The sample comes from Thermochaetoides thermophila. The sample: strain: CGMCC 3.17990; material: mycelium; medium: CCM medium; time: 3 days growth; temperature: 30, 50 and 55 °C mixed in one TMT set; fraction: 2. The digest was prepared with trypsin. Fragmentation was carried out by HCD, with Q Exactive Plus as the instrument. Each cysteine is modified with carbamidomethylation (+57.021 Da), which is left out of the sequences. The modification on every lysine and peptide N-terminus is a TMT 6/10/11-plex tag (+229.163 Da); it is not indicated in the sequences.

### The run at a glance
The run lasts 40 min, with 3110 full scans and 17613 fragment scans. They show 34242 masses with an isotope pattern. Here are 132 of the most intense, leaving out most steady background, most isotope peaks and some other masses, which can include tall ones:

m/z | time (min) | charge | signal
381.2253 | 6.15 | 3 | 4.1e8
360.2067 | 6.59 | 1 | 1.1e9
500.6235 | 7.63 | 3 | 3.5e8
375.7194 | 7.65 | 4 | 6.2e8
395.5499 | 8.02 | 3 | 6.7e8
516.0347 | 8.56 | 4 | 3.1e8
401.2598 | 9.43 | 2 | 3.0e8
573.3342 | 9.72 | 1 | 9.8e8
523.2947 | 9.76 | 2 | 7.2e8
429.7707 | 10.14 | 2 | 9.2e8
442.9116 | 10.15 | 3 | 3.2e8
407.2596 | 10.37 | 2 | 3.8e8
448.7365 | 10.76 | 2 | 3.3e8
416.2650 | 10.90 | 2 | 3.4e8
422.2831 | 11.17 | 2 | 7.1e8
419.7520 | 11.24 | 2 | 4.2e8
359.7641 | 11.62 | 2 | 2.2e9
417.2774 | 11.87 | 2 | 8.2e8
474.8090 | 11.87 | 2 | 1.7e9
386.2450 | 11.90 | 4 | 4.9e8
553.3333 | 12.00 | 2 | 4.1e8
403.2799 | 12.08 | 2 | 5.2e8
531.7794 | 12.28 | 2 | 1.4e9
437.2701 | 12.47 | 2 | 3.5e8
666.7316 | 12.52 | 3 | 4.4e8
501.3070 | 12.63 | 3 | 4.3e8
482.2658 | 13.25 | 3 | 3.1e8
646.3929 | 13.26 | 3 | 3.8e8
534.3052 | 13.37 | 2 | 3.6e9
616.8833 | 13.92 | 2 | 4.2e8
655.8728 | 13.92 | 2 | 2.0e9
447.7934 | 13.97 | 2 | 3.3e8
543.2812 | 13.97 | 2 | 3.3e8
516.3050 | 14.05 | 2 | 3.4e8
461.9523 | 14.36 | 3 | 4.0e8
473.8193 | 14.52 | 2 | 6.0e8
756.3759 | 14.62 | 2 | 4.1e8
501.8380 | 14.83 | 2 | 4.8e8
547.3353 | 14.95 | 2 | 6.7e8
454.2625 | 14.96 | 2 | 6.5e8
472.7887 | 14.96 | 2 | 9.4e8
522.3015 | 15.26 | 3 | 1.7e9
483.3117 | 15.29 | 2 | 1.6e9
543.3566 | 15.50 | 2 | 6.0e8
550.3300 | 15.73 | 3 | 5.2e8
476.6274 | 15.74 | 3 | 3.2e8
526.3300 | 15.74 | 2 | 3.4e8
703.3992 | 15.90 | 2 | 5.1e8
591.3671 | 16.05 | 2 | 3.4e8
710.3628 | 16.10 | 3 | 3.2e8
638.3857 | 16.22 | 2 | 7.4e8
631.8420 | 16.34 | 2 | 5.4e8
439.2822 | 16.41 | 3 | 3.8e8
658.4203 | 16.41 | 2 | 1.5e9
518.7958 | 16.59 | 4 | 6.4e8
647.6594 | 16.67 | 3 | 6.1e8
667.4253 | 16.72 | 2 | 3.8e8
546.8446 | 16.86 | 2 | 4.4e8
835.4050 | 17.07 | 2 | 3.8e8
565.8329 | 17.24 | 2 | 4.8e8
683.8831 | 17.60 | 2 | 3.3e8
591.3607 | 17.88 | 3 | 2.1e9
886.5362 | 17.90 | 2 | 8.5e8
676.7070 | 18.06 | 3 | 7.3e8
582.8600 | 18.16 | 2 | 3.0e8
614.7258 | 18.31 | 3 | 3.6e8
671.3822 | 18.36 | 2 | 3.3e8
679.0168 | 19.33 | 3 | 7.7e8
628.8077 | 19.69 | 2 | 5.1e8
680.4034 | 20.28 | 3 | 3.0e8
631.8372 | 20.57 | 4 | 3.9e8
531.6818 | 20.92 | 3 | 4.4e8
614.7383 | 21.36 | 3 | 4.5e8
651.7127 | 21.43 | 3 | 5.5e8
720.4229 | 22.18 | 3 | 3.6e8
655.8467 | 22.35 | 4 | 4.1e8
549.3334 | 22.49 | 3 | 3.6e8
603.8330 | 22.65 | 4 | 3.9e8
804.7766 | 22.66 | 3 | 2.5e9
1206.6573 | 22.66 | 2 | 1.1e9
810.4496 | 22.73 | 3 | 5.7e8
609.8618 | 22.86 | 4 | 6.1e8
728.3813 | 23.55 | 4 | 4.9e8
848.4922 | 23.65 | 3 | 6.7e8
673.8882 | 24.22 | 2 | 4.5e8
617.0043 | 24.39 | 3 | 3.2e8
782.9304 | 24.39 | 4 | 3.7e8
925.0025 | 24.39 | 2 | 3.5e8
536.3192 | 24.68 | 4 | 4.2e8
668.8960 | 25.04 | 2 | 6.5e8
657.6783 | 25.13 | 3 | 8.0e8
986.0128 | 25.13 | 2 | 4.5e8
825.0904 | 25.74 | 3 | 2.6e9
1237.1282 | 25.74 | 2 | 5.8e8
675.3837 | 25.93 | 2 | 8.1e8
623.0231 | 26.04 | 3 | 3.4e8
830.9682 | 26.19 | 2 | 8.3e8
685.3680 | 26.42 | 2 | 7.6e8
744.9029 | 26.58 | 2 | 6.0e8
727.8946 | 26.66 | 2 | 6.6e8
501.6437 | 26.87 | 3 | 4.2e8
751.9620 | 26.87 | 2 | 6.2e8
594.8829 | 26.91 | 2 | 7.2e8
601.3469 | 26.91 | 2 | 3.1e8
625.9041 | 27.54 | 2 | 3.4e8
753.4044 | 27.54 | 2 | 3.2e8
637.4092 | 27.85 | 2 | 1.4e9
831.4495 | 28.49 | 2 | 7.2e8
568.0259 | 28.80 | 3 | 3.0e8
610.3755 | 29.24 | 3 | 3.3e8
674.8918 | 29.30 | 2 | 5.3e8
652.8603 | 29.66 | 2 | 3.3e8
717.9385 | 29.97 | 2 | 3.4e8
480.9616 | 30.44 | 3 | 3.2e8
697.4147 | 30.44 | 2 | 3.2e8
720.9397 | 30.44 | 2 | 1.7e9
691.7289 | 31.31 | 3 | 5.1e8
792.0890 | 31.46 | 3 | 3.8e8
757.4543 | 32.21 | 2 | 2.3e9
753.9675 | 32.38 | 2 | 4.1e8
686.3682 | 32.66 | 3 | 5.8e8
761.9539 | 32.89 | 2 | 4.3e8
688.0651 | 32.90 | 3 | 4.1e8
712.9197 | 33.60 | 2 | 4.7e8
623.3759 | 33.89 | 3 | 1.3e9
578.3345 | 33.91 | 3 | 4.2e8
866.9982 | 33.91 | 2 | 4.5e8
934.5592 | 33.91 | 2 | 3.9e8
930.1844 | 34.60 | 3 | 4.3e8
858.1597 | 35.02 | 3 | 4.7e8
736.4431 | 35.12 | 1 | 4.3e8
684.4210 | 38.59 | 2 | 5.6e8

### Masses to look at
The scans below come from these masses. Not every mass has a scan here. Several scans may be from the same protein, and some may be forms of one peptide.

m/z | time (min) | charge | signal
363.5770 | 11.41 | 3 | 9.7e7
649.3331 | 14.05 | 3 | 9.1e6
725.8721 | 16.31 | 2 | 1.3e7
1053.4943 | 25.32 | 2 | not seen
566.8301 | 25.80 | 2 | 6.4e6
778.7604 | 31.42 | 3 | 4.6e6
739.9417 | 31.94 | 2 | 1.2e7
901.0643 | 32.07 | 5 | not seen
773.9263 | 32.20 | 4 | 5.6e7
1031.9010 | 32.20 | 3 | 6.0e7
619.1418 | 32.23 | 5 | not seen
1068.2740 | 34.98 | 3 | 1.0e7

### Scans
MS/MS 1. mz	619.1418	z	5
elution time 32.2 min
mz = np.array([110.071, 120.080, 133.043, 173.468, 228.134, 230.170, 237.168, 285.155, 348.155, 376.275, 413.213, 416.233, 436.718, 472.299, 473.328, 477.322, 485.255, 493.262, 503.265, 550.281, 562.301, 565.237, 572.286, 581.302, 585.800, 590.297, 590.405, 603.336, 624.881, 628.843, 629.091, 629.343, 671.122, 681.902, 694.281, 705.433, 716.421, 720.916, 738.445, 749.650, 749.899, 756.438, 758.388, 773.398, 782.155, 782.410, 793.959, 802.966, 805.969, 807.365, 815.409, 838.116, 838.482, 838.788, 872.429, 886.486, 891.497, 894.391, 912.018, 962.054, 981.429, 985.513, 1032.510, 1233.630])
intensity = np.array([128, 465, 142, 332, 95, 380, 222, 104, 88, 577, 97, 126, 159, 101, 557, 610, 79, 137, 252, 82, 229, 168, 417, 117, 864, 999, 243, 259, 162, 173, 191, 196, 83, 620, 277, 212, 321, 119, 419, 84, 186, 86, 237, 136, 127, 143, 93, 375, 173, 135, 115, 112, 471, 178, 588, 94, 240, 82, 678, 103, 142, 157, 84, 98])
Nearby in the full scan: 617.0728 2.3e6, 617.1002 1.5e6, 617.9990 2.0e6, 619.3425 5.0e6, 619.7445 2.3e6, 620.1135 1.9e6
Peaks accounted for: imm. F at 120.080; int(LN) at 228.134; intact tag at 230.170; int(GLN) at 285.155; int(FAE) at 348.155; y1 at 376.275; b2 at 416.233; y2 at 477.322; b3-H2O at 485.255; b3 at 503.265; a4 at 562.301; b4-H2O at 572.286; b4 at 590.297; y3 at 590.405; y7^2 at 624.881; y8^2 at 681.902; y4 at 705.433; y9^2 at 738.445; b6 at 758.388; y10-H2O^2 at 793.959; y10^2 at 802.966; b7 at 815.409; y11^2 at 838.482; b8 at 872.429; y6 at 891.497; y12^2 at 912.018; b9 at 985.513
Match: ADSSPAGGLNAVFAEINKGEDITK, 99%
From: Adenylyl cyclase-associated protein (CTHT_0034130, G0S645, Chaetomium thermophilum)

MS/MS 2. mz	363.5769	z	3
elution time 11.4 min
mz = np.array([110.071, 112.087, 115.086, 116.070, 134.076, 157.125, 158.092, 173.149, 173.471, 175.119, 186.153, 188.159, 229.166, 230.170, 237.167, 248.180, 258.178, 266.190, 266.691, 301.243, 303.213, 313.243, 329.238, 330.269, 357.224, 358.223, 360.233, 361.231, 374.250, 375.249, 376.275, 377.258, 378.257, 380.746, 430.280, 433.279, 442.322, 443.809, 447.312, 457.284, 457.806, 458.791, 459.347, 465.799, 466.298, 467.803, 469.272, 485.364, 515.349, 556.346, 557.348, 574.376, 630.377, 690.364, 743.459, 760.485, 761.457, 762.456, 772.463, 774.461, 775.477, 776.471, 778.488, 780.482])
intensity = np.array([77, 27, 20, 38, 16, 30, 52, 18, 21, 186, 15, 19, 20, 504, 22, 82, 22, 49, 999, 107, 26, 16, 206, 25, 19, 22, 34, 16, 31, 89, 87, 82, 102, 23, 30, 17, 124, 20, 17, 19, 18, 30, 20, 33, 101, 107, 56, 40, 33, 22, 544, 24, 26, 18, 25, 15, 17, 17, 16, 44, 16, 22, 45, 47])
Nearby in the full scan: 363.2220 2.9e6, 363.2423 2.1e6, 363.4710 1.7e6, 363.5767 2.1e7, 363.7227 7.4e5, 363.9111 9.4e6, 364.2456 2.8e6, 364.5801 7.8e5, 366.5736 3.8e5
Peaks accounted for: none made
Match: unassigned

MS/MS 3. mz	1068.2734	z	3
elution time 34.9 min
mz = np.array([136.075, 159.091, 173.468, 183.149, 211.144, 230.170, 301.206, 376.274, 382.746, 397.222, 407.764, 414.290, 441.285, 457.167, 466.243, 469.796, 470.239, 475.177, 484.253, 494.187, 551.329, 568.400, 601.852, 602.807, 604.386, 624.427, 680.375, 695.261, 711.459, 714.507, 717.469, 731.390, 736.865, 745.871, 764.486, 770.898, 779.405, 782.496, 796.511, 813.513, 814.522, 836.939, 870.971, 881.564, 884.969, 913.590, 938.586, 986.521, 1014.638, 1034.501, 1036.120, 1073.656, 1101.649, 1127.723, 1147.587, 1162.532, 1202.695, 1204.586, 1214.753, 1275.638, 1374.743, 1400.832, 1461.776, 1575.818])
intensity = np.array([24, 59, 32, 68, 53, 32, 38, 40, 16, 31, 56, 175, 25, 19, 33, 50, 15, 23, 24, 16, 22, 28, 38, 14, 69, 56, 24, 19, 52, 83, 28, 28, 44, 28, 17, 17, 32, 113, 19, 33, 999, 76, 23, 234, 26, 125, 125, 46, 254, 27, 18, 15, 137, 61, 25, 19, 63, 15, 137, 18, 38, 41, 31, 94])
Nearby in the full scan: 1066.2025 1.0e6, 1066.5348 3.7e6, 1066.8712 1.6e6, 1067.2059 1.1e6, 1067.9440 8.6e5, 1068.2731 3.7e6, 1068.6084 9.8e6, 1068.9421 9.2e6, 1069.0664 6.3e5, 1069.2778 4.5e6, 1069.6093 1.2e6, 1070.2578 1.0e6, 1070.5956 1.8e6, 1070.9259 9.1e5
Peaks accounted for: none made
Match: no peptide assigned

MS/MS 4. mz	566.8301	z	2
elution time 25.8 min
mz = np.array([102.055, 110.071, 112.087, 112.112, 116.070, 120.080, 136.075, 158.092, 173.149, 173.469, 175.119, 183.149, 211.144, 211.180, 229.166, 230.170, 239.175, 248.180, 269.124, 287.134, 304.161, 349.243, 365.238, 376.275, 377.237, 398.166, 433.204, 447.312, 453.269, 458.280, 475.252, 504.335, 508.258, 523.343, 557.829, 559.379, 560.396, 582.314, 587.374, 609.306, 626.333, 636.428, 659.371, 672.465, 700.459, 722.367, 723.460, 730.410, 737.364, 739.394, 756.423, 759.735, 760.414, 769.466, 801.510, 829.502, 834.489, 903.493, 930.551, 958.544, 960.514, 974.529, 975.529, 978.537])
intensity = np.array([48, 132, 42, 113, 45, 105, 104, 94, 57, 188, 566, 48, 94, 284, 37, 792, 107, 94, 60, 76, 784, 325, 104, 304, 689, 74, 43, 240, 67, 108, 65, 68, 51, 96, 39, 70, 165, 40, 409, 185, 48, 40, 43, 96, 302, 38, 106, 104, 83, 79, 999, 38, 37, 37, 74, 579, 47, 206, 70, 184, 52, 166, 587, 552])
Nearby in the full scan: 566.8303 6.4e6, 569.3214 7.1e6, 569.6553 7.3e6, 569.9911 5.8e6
Peaks accounted for: imm. E at 102.055; imm. R-NH3 at 112.087; imm. F at 120.080; y1-NH3 at 158.092; y1 at 175.119; int(PL-CO) at 183.149; int(PL) at 211.144; intact tag at 230.170; y2-NH3 at 287.134; y2 at 304.161; a1 at 349.243; b1 at 377.237; y3 at 433.204; int(PLIE) at 453.269; prec-H2O^2 at 557.829; a3 at 559.379; int(PLIEE) at 582.314; b3 at 587.374; y5 at 659.371; a4 at 672.465; b4 at 700.459; y6-NH3 at 739.394; y6 at 756.423; a5 at 801.510; b5 at 829.502; a6 at 930.551; b6 at 958.544
Match: FPLIEER, 99%
From: Protein Zds1 C-terminal domain-containing protein (CTHT_0043270, G0SAS0, Chaetomium thermophilum)

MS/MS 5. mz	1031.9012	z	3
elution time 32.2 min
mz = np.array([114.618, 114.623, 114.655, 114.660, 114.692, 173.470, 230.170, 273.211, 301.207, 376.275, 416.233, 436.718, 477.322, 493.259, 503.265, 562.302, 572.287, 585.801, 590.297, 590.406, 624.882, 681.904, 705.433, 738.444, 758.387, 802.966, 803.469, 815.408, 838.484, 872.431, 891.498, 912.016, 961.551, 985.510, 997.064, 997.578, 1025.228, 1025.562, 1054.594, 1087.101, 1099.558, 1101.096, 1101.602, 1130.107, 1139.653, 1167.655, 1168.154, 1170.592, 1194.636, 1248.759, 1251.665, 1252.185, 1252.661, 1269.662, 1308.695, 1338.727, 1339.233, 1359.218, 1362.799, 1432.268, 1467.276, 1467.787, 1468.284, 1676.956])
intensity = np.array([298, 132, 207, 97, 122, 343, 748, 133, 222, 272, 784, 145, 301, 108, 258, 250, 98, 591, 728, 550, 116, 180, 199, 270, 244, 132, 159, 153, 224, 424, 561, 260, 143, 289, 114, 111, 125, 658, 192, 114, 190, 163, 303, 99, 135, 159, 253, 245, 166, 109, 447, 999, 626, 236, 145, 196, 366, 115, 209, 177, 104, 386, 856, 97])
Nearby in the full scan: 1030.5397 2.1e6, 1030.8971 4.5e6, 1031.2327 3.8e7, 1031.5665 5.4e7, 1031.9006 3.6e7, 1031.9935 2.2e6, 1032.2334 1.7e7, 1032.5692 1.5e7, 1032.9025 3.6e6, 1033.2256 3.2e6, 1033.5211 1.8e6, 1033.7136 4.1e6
Peaks accounted for: intact tag at 230.170; a1 at 273.211; b1 at 301.207; y1 at 376.275; b2 at 416.233; y2 at 477.322; b3 at 503.265; a4 at 562.302; b4-H2O at 572.287; b4 at 590.297; y3 at 590.406; y7^2 at 624.882; y8^2 at 681.904; y4 at 705.433; y9^2 at 738.444; b6 at 758.387; y10^2 at 802.966; y10^2 M+1 at 803.469; b7 at 815.408; y11^2 at 838.484; b8 at 872.431; y6 at 891.498; y12^2 at 912.016; y13^2 at 961.551; b9 at 985.510; y14^2 at 997.064; prec-H2O^3 at 1025.228; prec-NH3^3 at 1025.562; b10 at 1099.558; b18^2 at 1101.096; b18^2 M+1 at 1101.602; y18^2 at 1167.655; y18^2 M+1 at 1168.154; b11 at 1170.592; y7 at 1248.759; b12 at 1269.662; y22^2 at 1338.727; y22^2 M+1 at 1339.233; y8 at 1362.799
Match: ADSSPAGGLNAVFAEINKGEDITK via the M+2 peak, 99%
From: Adenylyl cyclase-associated protein (CTHT_0034130, G0S645, Chaetomium thermophilum)

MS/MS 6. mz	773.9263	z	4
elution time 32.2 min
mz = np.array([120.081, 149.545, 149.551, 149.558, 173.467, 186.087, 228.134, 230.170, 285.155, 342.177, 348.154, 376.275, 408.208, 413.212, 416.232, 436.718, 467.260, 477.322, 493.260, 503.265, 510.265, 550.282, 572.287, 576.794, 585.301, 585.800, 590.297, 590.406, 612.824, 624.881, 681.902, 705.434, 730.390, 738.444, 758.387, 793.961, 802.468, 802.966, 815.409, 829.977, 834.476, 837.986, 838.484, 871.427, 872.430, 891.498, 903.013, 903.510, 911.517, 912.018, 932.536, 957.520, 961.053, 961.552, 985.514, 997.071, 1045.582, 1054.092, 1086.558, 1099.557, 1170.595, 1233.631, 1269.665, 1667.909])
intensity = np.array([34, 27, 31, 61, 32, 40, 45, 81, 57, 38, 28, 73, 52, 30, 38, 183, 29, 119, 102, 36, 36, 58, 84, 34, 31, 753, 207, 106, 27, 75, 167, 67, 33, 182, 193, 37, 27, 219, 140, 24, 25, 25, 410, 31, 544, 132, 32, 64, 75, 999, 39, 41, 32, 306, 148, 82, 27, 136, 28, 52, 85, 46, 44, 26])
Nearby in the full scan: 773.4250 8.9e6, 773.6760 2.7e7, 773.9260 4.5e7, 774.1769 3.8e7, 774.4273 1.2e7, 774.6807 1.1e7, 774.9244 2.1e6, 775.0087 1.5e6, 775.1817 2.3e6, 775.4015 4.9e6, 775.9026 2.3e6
Peaks accounted for: imm. F at 120.081; int(NA) at 186.087; int(LN) at 228.134; intact tag at 230.170; int(GLN) at 285.155; int(GGLN) at 342.177; int(FAE) at 348.154; y1 at 376.275; b2 at 416.232; y2 at 477.322; b3 at 503.265; int(PAGGLN) at 510.265; b4-H2O at 572.287; b4 at 590.297; y3 at 590.406; y7^2 at 624.881; y8^2 at 681.902; y4 at 705.434; a6 at 730.390; y9^2 at 738.444; b6 at 758.387; y10-H2O^2 at 793.961; y10^2 at 802.966; b7 at 815.409; y11-NH3^2 at 829.977; y5 at 834.476; y11^2 at 838.484; b8 at 872.430; y6 at 891.498; y12-H2O^2 at 903.013; y12-NH3^2 at 903.510; y12^2 at 912.018; a9 at 957.520; y13^2 at 961.552; b9 at 985.514; y14^2 at 997.071; y15-NH3^2 at 1045.582; y15^2 at 1054.092; b10 at 1099.557; b11 at 1170.595; b12 at 1269.665
Match: ADSSPAGGLNAVFAEINKGEDITK via the M+1 peak, 99%
From: Adenylyl cyclase-associated protein (CTHT_0034130, G0S645, Chaetomium thermophilum)

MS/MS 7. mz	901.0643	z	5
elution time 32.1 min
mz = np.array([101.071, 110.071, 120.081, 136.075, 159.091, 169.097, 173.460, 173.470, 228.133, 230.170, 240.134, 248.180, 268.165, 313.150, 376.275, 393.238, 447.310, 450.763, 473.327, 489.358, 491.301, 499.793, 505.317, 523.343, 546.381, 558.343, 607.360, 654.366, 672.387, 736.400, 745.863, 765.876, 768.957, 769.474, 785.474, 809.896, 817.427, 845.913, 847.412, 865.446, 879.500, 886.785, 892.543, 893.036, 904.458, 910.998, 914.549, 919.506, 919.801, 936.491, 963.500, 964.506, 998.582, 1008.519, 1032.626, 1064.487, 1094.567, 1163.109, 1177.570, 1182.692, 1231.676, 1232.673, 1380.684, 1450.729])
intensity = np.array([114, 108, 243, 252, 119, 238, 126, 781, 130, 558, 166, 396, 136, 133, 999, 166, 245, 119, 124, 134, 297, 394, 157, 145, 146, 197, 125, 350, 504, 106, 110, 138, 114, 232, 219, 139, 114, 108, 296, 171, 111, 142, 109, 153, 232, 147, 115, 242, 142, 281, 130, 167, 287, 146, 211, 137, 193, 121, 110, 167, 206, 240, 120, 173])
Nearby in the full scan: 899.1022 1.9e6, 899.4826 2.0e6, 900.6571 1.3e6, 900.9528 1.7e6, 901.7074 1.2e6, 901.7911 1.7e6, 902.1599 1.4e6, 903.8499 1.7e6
Peaks accounted for: imm. Y at 136.075; intact tag at 230.170; int(APA) at 240.134; y1 at 376.275; y2 at 491.301; b4 at 558.343; y3 at 654.366; b5 at 672.387; b6 at 785.474; y4 at 817.427; y5 at 904.458; b8 at 998.582; y6 at 1064.487; y7 at 1177.570; b10 at 1182.692
Match: SAGINLNVIAPAAEGGEEDYKEIPLPSQ(+0.98)ICSYYDK via the M+1 peak, 70% / SAGINLNVIAPAAEGGEEDYKEIPLPSQICSYYDK via the M+2 peak, 20%
From: Adenylyl cyclase-associated protein (CTHT_0034130, G0S645, Chaetomium thermophilum)

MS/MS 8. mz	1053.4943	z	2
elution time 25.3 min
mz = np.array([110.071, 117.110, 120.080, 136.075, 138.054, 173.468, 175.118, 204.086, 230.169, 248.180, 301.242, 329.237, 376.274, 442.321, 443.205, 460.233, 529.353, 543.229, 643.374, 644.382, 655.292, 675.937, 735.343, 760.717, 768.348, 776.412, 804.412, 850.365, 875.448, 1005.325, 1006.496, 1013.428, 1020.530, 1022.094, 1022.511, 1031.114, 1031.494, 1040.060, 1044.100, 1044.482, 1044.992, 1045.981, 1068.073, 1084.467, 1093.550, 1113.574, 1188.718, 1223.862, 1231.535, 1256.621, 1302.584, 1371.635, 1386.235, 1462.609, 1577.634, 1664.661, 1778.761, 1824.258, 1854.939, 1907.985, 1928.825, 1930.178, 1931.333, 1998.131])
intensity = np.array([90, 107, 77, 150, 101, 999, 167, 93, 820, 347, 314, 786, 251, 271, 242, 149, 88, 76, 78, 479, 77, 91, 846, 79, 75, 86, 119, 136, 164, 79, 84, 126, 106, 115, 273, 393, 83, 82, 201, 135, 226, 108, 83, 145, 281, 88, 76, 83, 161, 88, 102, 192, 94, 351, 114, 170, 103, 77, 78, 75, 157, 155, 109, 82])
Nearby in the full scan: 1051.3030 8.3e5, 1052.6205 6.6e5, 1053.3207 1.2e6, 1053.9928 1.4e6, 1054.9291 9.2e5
Peaks accounted for: imm. F at 120.080; imm. Y at 136.075; y1 at 175.118; intact tag at 230.169; a1 at 301.242; b1 at 329.237; b2 at 442.321; y4-NH3 at 443.205; y4 at 460.233; b3 at 529.353; b4 at 644.382; y7 at 735.343; a5 at 776.412; b5 at 804.412; y8 at 850.365; b6 at 875.448; y9 at 1013.428; b7 at 1022.511; prec-H2O^2 at 1044.482; prec-NH3^2 at 1044.992; y10 at 1084.467; b8 at 1093.550; y11 at 1231.535; b9 at 1256.621; y12 at 1302.584; b10 at 1371.635; y13 at 1462.609; y14 at 1577.634; y15 at 1664.661
Match: VISDCAFAYDSTSPMGR, 99%
From: Putative rho1 guanine nucleotide exchange factor (CTHT_0013450, G0S1F9, Chaetomium thermophilum)

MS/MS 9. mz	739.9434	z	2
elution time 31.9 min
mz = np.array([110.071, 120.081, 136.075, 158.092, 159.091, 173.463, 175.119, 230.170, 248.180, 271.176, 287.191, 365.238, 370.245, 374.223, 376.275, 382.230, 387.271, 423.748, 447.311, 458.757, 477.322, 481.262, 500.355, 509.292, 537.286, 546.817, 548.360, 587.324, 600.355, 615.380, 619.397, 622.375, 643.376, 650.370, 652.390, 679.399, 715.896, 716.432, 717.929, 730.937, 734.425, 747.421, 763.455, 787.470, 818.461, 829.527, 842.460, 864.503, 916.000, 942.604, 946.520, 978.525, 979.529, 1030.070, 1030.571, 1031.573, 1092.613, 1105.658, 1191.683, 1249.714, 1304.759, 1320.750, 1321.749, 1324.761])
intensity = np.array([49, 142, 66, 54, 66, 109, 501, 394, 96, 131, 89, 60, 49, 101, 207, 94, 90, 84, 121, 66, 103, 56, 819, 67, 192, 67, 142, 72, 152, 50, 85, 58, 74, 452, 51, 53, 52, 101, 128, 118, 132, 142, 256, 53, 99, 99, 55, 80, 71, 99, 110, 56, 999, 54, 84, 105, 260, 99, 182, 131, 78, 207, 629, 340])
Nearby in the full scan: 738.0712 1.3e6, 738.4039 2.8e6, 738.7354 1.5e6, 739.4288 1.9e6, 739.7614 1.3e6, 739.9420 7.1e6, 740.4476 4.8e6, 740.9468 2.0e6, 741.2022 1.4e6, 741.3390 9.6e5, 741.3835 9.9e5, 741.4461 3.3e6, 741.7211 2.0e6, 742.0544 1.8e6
Peaks accounted for: imm. Y at 136.075; y1-NH3 at 158.092; y1 at 175.119; intact tag at 230.170; y2-NH3 at 271.176; b1 at 287.191; y3-NH3 at 370.245; b2 at 374.223; y3 at 387.271; y4 at 500.355; a3 at 509.292; b3 at 537.286; y5 at 615.380; a4 at 622.375; b4 at 650.370; y6 at 716.432; prec-H2O^2 at 730.937; b5 at 763.455; b6 at 864.503; y8 at 942.604; b7 at 979.529; b8 at 1092.613; y9 at 1105.658; b9 at 1191.683; b10 at 1304.759
Match: GSYLITDIVLR, 99%
From: Uncharacterized protein (CTHT_0025920, G0S692, Chaetomium thermophilum)

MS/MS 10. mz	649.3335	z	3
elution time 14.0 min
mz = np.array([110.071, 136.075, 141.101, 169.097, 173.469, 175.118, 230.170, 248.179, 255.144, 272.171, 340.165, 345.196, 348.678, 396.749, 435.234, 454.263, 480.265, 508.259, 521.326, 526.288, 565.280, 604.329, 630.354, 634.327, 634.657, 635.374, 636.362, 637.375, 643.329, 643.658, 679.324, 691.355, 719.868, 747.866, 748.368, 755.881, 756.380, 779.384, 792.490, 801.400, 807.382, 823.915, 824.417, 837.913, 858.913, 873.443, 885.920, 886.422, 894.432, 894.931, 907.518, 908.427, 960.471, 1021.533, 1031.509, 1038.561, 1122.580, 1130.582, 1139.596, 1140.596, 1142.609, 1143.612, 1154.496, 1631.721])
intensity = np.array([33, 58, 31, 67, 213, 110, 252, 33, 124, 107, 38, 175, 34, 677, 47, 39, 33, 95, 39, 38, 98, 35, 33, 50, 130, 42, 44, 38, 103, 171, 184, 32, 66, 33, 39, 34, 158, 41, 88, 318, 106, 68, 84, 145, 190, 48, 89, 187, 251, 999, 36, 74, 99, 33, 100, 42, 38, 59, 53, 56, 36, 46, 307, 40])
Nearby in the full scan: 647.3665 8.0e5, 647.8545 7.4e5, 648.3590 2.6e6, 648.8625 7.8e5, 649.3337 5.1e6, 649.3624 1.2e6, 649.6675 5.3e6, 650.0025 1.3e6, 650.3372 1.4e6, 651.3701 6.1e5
Peaks accounted for: imm. Y at 136.075; y1 at 175.118; intact tag at 230.170; y2-NH3 at 255.144; y2 at 272.171; b1 at 345.196; y4^2 at 396.749; y3 at 435.234; y5^2 at 454.263; a2 at 480.265; b2 at 508.259; int(KY) at 521.326; b3 at 565.280; int(MDK) at 604.329; prec-H2O^3 at 643.329; prec-NH3^3 at 643.658; b4 at 679.324; y9^2 at 691.355; y10^2 at 719.868; b9-NH3^2 at 747.866; b9-NH3^2 M+1 at 748.368; b9^2 at 756.380; a5 at 779.384; y4 at 792.490; y11^2 at 801.400; b5 at 807.382; b10^2 at 837.913; y5 at 907.518; b6 at 908.427; y6-NH3 at 1021.533; y6 at 1038.561; y7-NH3 at 1122.580; y7 at 1139.596; y7 M+1 at 1140.596; b8 at 1154.496
Match: DYGNQTMDKYPR, 99%
From: Chorismate synthase (CTHT_0015480, G0S202, Chaetomium thermophilum)

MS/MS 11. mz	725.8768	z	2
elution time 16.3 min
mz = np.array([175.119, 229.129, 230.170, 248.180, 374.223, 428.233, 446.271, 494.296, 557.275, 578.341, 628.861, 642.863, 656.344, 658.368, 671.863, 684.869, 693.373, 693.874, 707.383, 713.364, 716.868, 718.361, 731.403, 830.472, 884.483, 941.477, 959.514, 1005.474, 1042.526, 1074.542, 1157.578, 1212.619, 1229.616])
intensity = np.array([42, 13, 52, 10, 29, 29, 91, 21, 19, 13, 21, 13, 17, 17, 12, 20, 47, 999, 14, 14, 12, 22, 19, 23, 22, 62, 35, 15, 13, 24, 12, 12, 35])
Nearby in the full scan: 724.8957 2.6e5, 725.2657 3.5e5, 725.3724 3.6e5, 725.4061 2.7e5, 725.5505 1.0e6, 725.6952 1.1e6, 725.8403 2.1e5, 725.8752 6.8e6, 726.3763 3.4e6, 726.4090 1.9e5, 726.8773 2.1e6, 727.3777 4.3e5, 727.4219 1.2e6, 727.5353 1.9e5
Peaks accounted for: y1 at 175.119; y2-NH3 at 229.129; intact tag at 230.170; b2-CH4SO at 428.233; y4 at 446.271; b3-CH4SO at 557.275; b4-CH4SO at 656.344; prec-CH4SO^2 at 693.874; b5-CH4SO at 713.364; prec-H2O^2 at 716.868; y7 at 731.403; y8 at 830.472; b7-CH4SO at 941.477; y9 at 959.514; b7 at 1005.474; b8-CH4SO at 1042.526; y10 at 1074.542
Match: M(+15.99)DEVGLDTVAR, 90%
From: 3-hydroxyacyl-CoA dehydrogenase-like protein (CTHT_0034930, G0S6H4, Chaetomium thermophilum)

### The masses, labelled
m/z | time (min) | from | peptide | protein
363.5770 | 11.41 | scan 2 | unknown | -
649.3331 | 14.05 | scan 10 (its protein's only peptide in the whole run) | DYGNQTMDKYPR | Chorismate synthase (G0S202) (rests on one peptide)
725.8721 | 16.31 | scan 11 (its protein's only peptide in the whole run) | M(+15.99)DEVGLDTVAR | 3-hydroxyacyl-CoA dehydrogenase-like protein (G0S6H4) (rests on one peptide)
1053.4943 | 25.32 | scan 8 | VISDCAFAYDSTSPMGR | Putative rho1 guanine nucleotide exchange factor (G0S1F9)
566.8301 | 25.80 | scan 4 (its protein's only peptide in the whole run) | FPLIEER | Protein Zds1 C-terminal domain-containing protein (G0SAS0) (rests on one peptide)
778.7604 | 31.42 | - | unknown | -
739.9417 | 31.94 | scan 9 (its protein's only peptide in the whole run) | GSYLITDIVLR | Uncharacterized protein (G0S692) (rests on one peptide)
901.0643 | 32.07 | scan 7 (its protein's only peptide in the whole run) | SAGINLNVIAPAAEGGEEDYKEIPLPSQ(+0.98)ICSYYDK via the M+1 peak (uncertain) | Adenylyl cyclase-associated protein (G0S645) (rests on one peptide)
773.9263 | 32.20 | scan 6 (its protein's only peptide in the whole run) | ADSSPAGGLNAVFAEINKGEDITK via the M+1 peak | Adenylyl cyclase-associated protein (G0S645) (rests on one peptide)
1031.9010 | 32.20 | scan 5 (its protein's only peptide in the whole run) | ADSSPAGGLNAVFAEINKGEDITK via the M+2 peak | Adenylyl cyclase-associated protein (G0S645) (rests on one peptide)
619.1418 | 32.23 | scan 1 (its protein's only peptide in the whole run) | ADSSPAGGLNAVFAEINKGEDITK | Adenylyl cyclase-associated protein (G0S645) (rests on one peptide)
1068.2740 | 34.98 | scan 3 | unknown | -

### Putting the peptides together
- Scans 1, 5, 6 and 7: 2 peptides of Adenylyl cyclase-associated protein (CTHT_0034130, G0S645, Chaetomium thermophilum). These scans cover residues 303-326 and 492-526 of its 540 residues.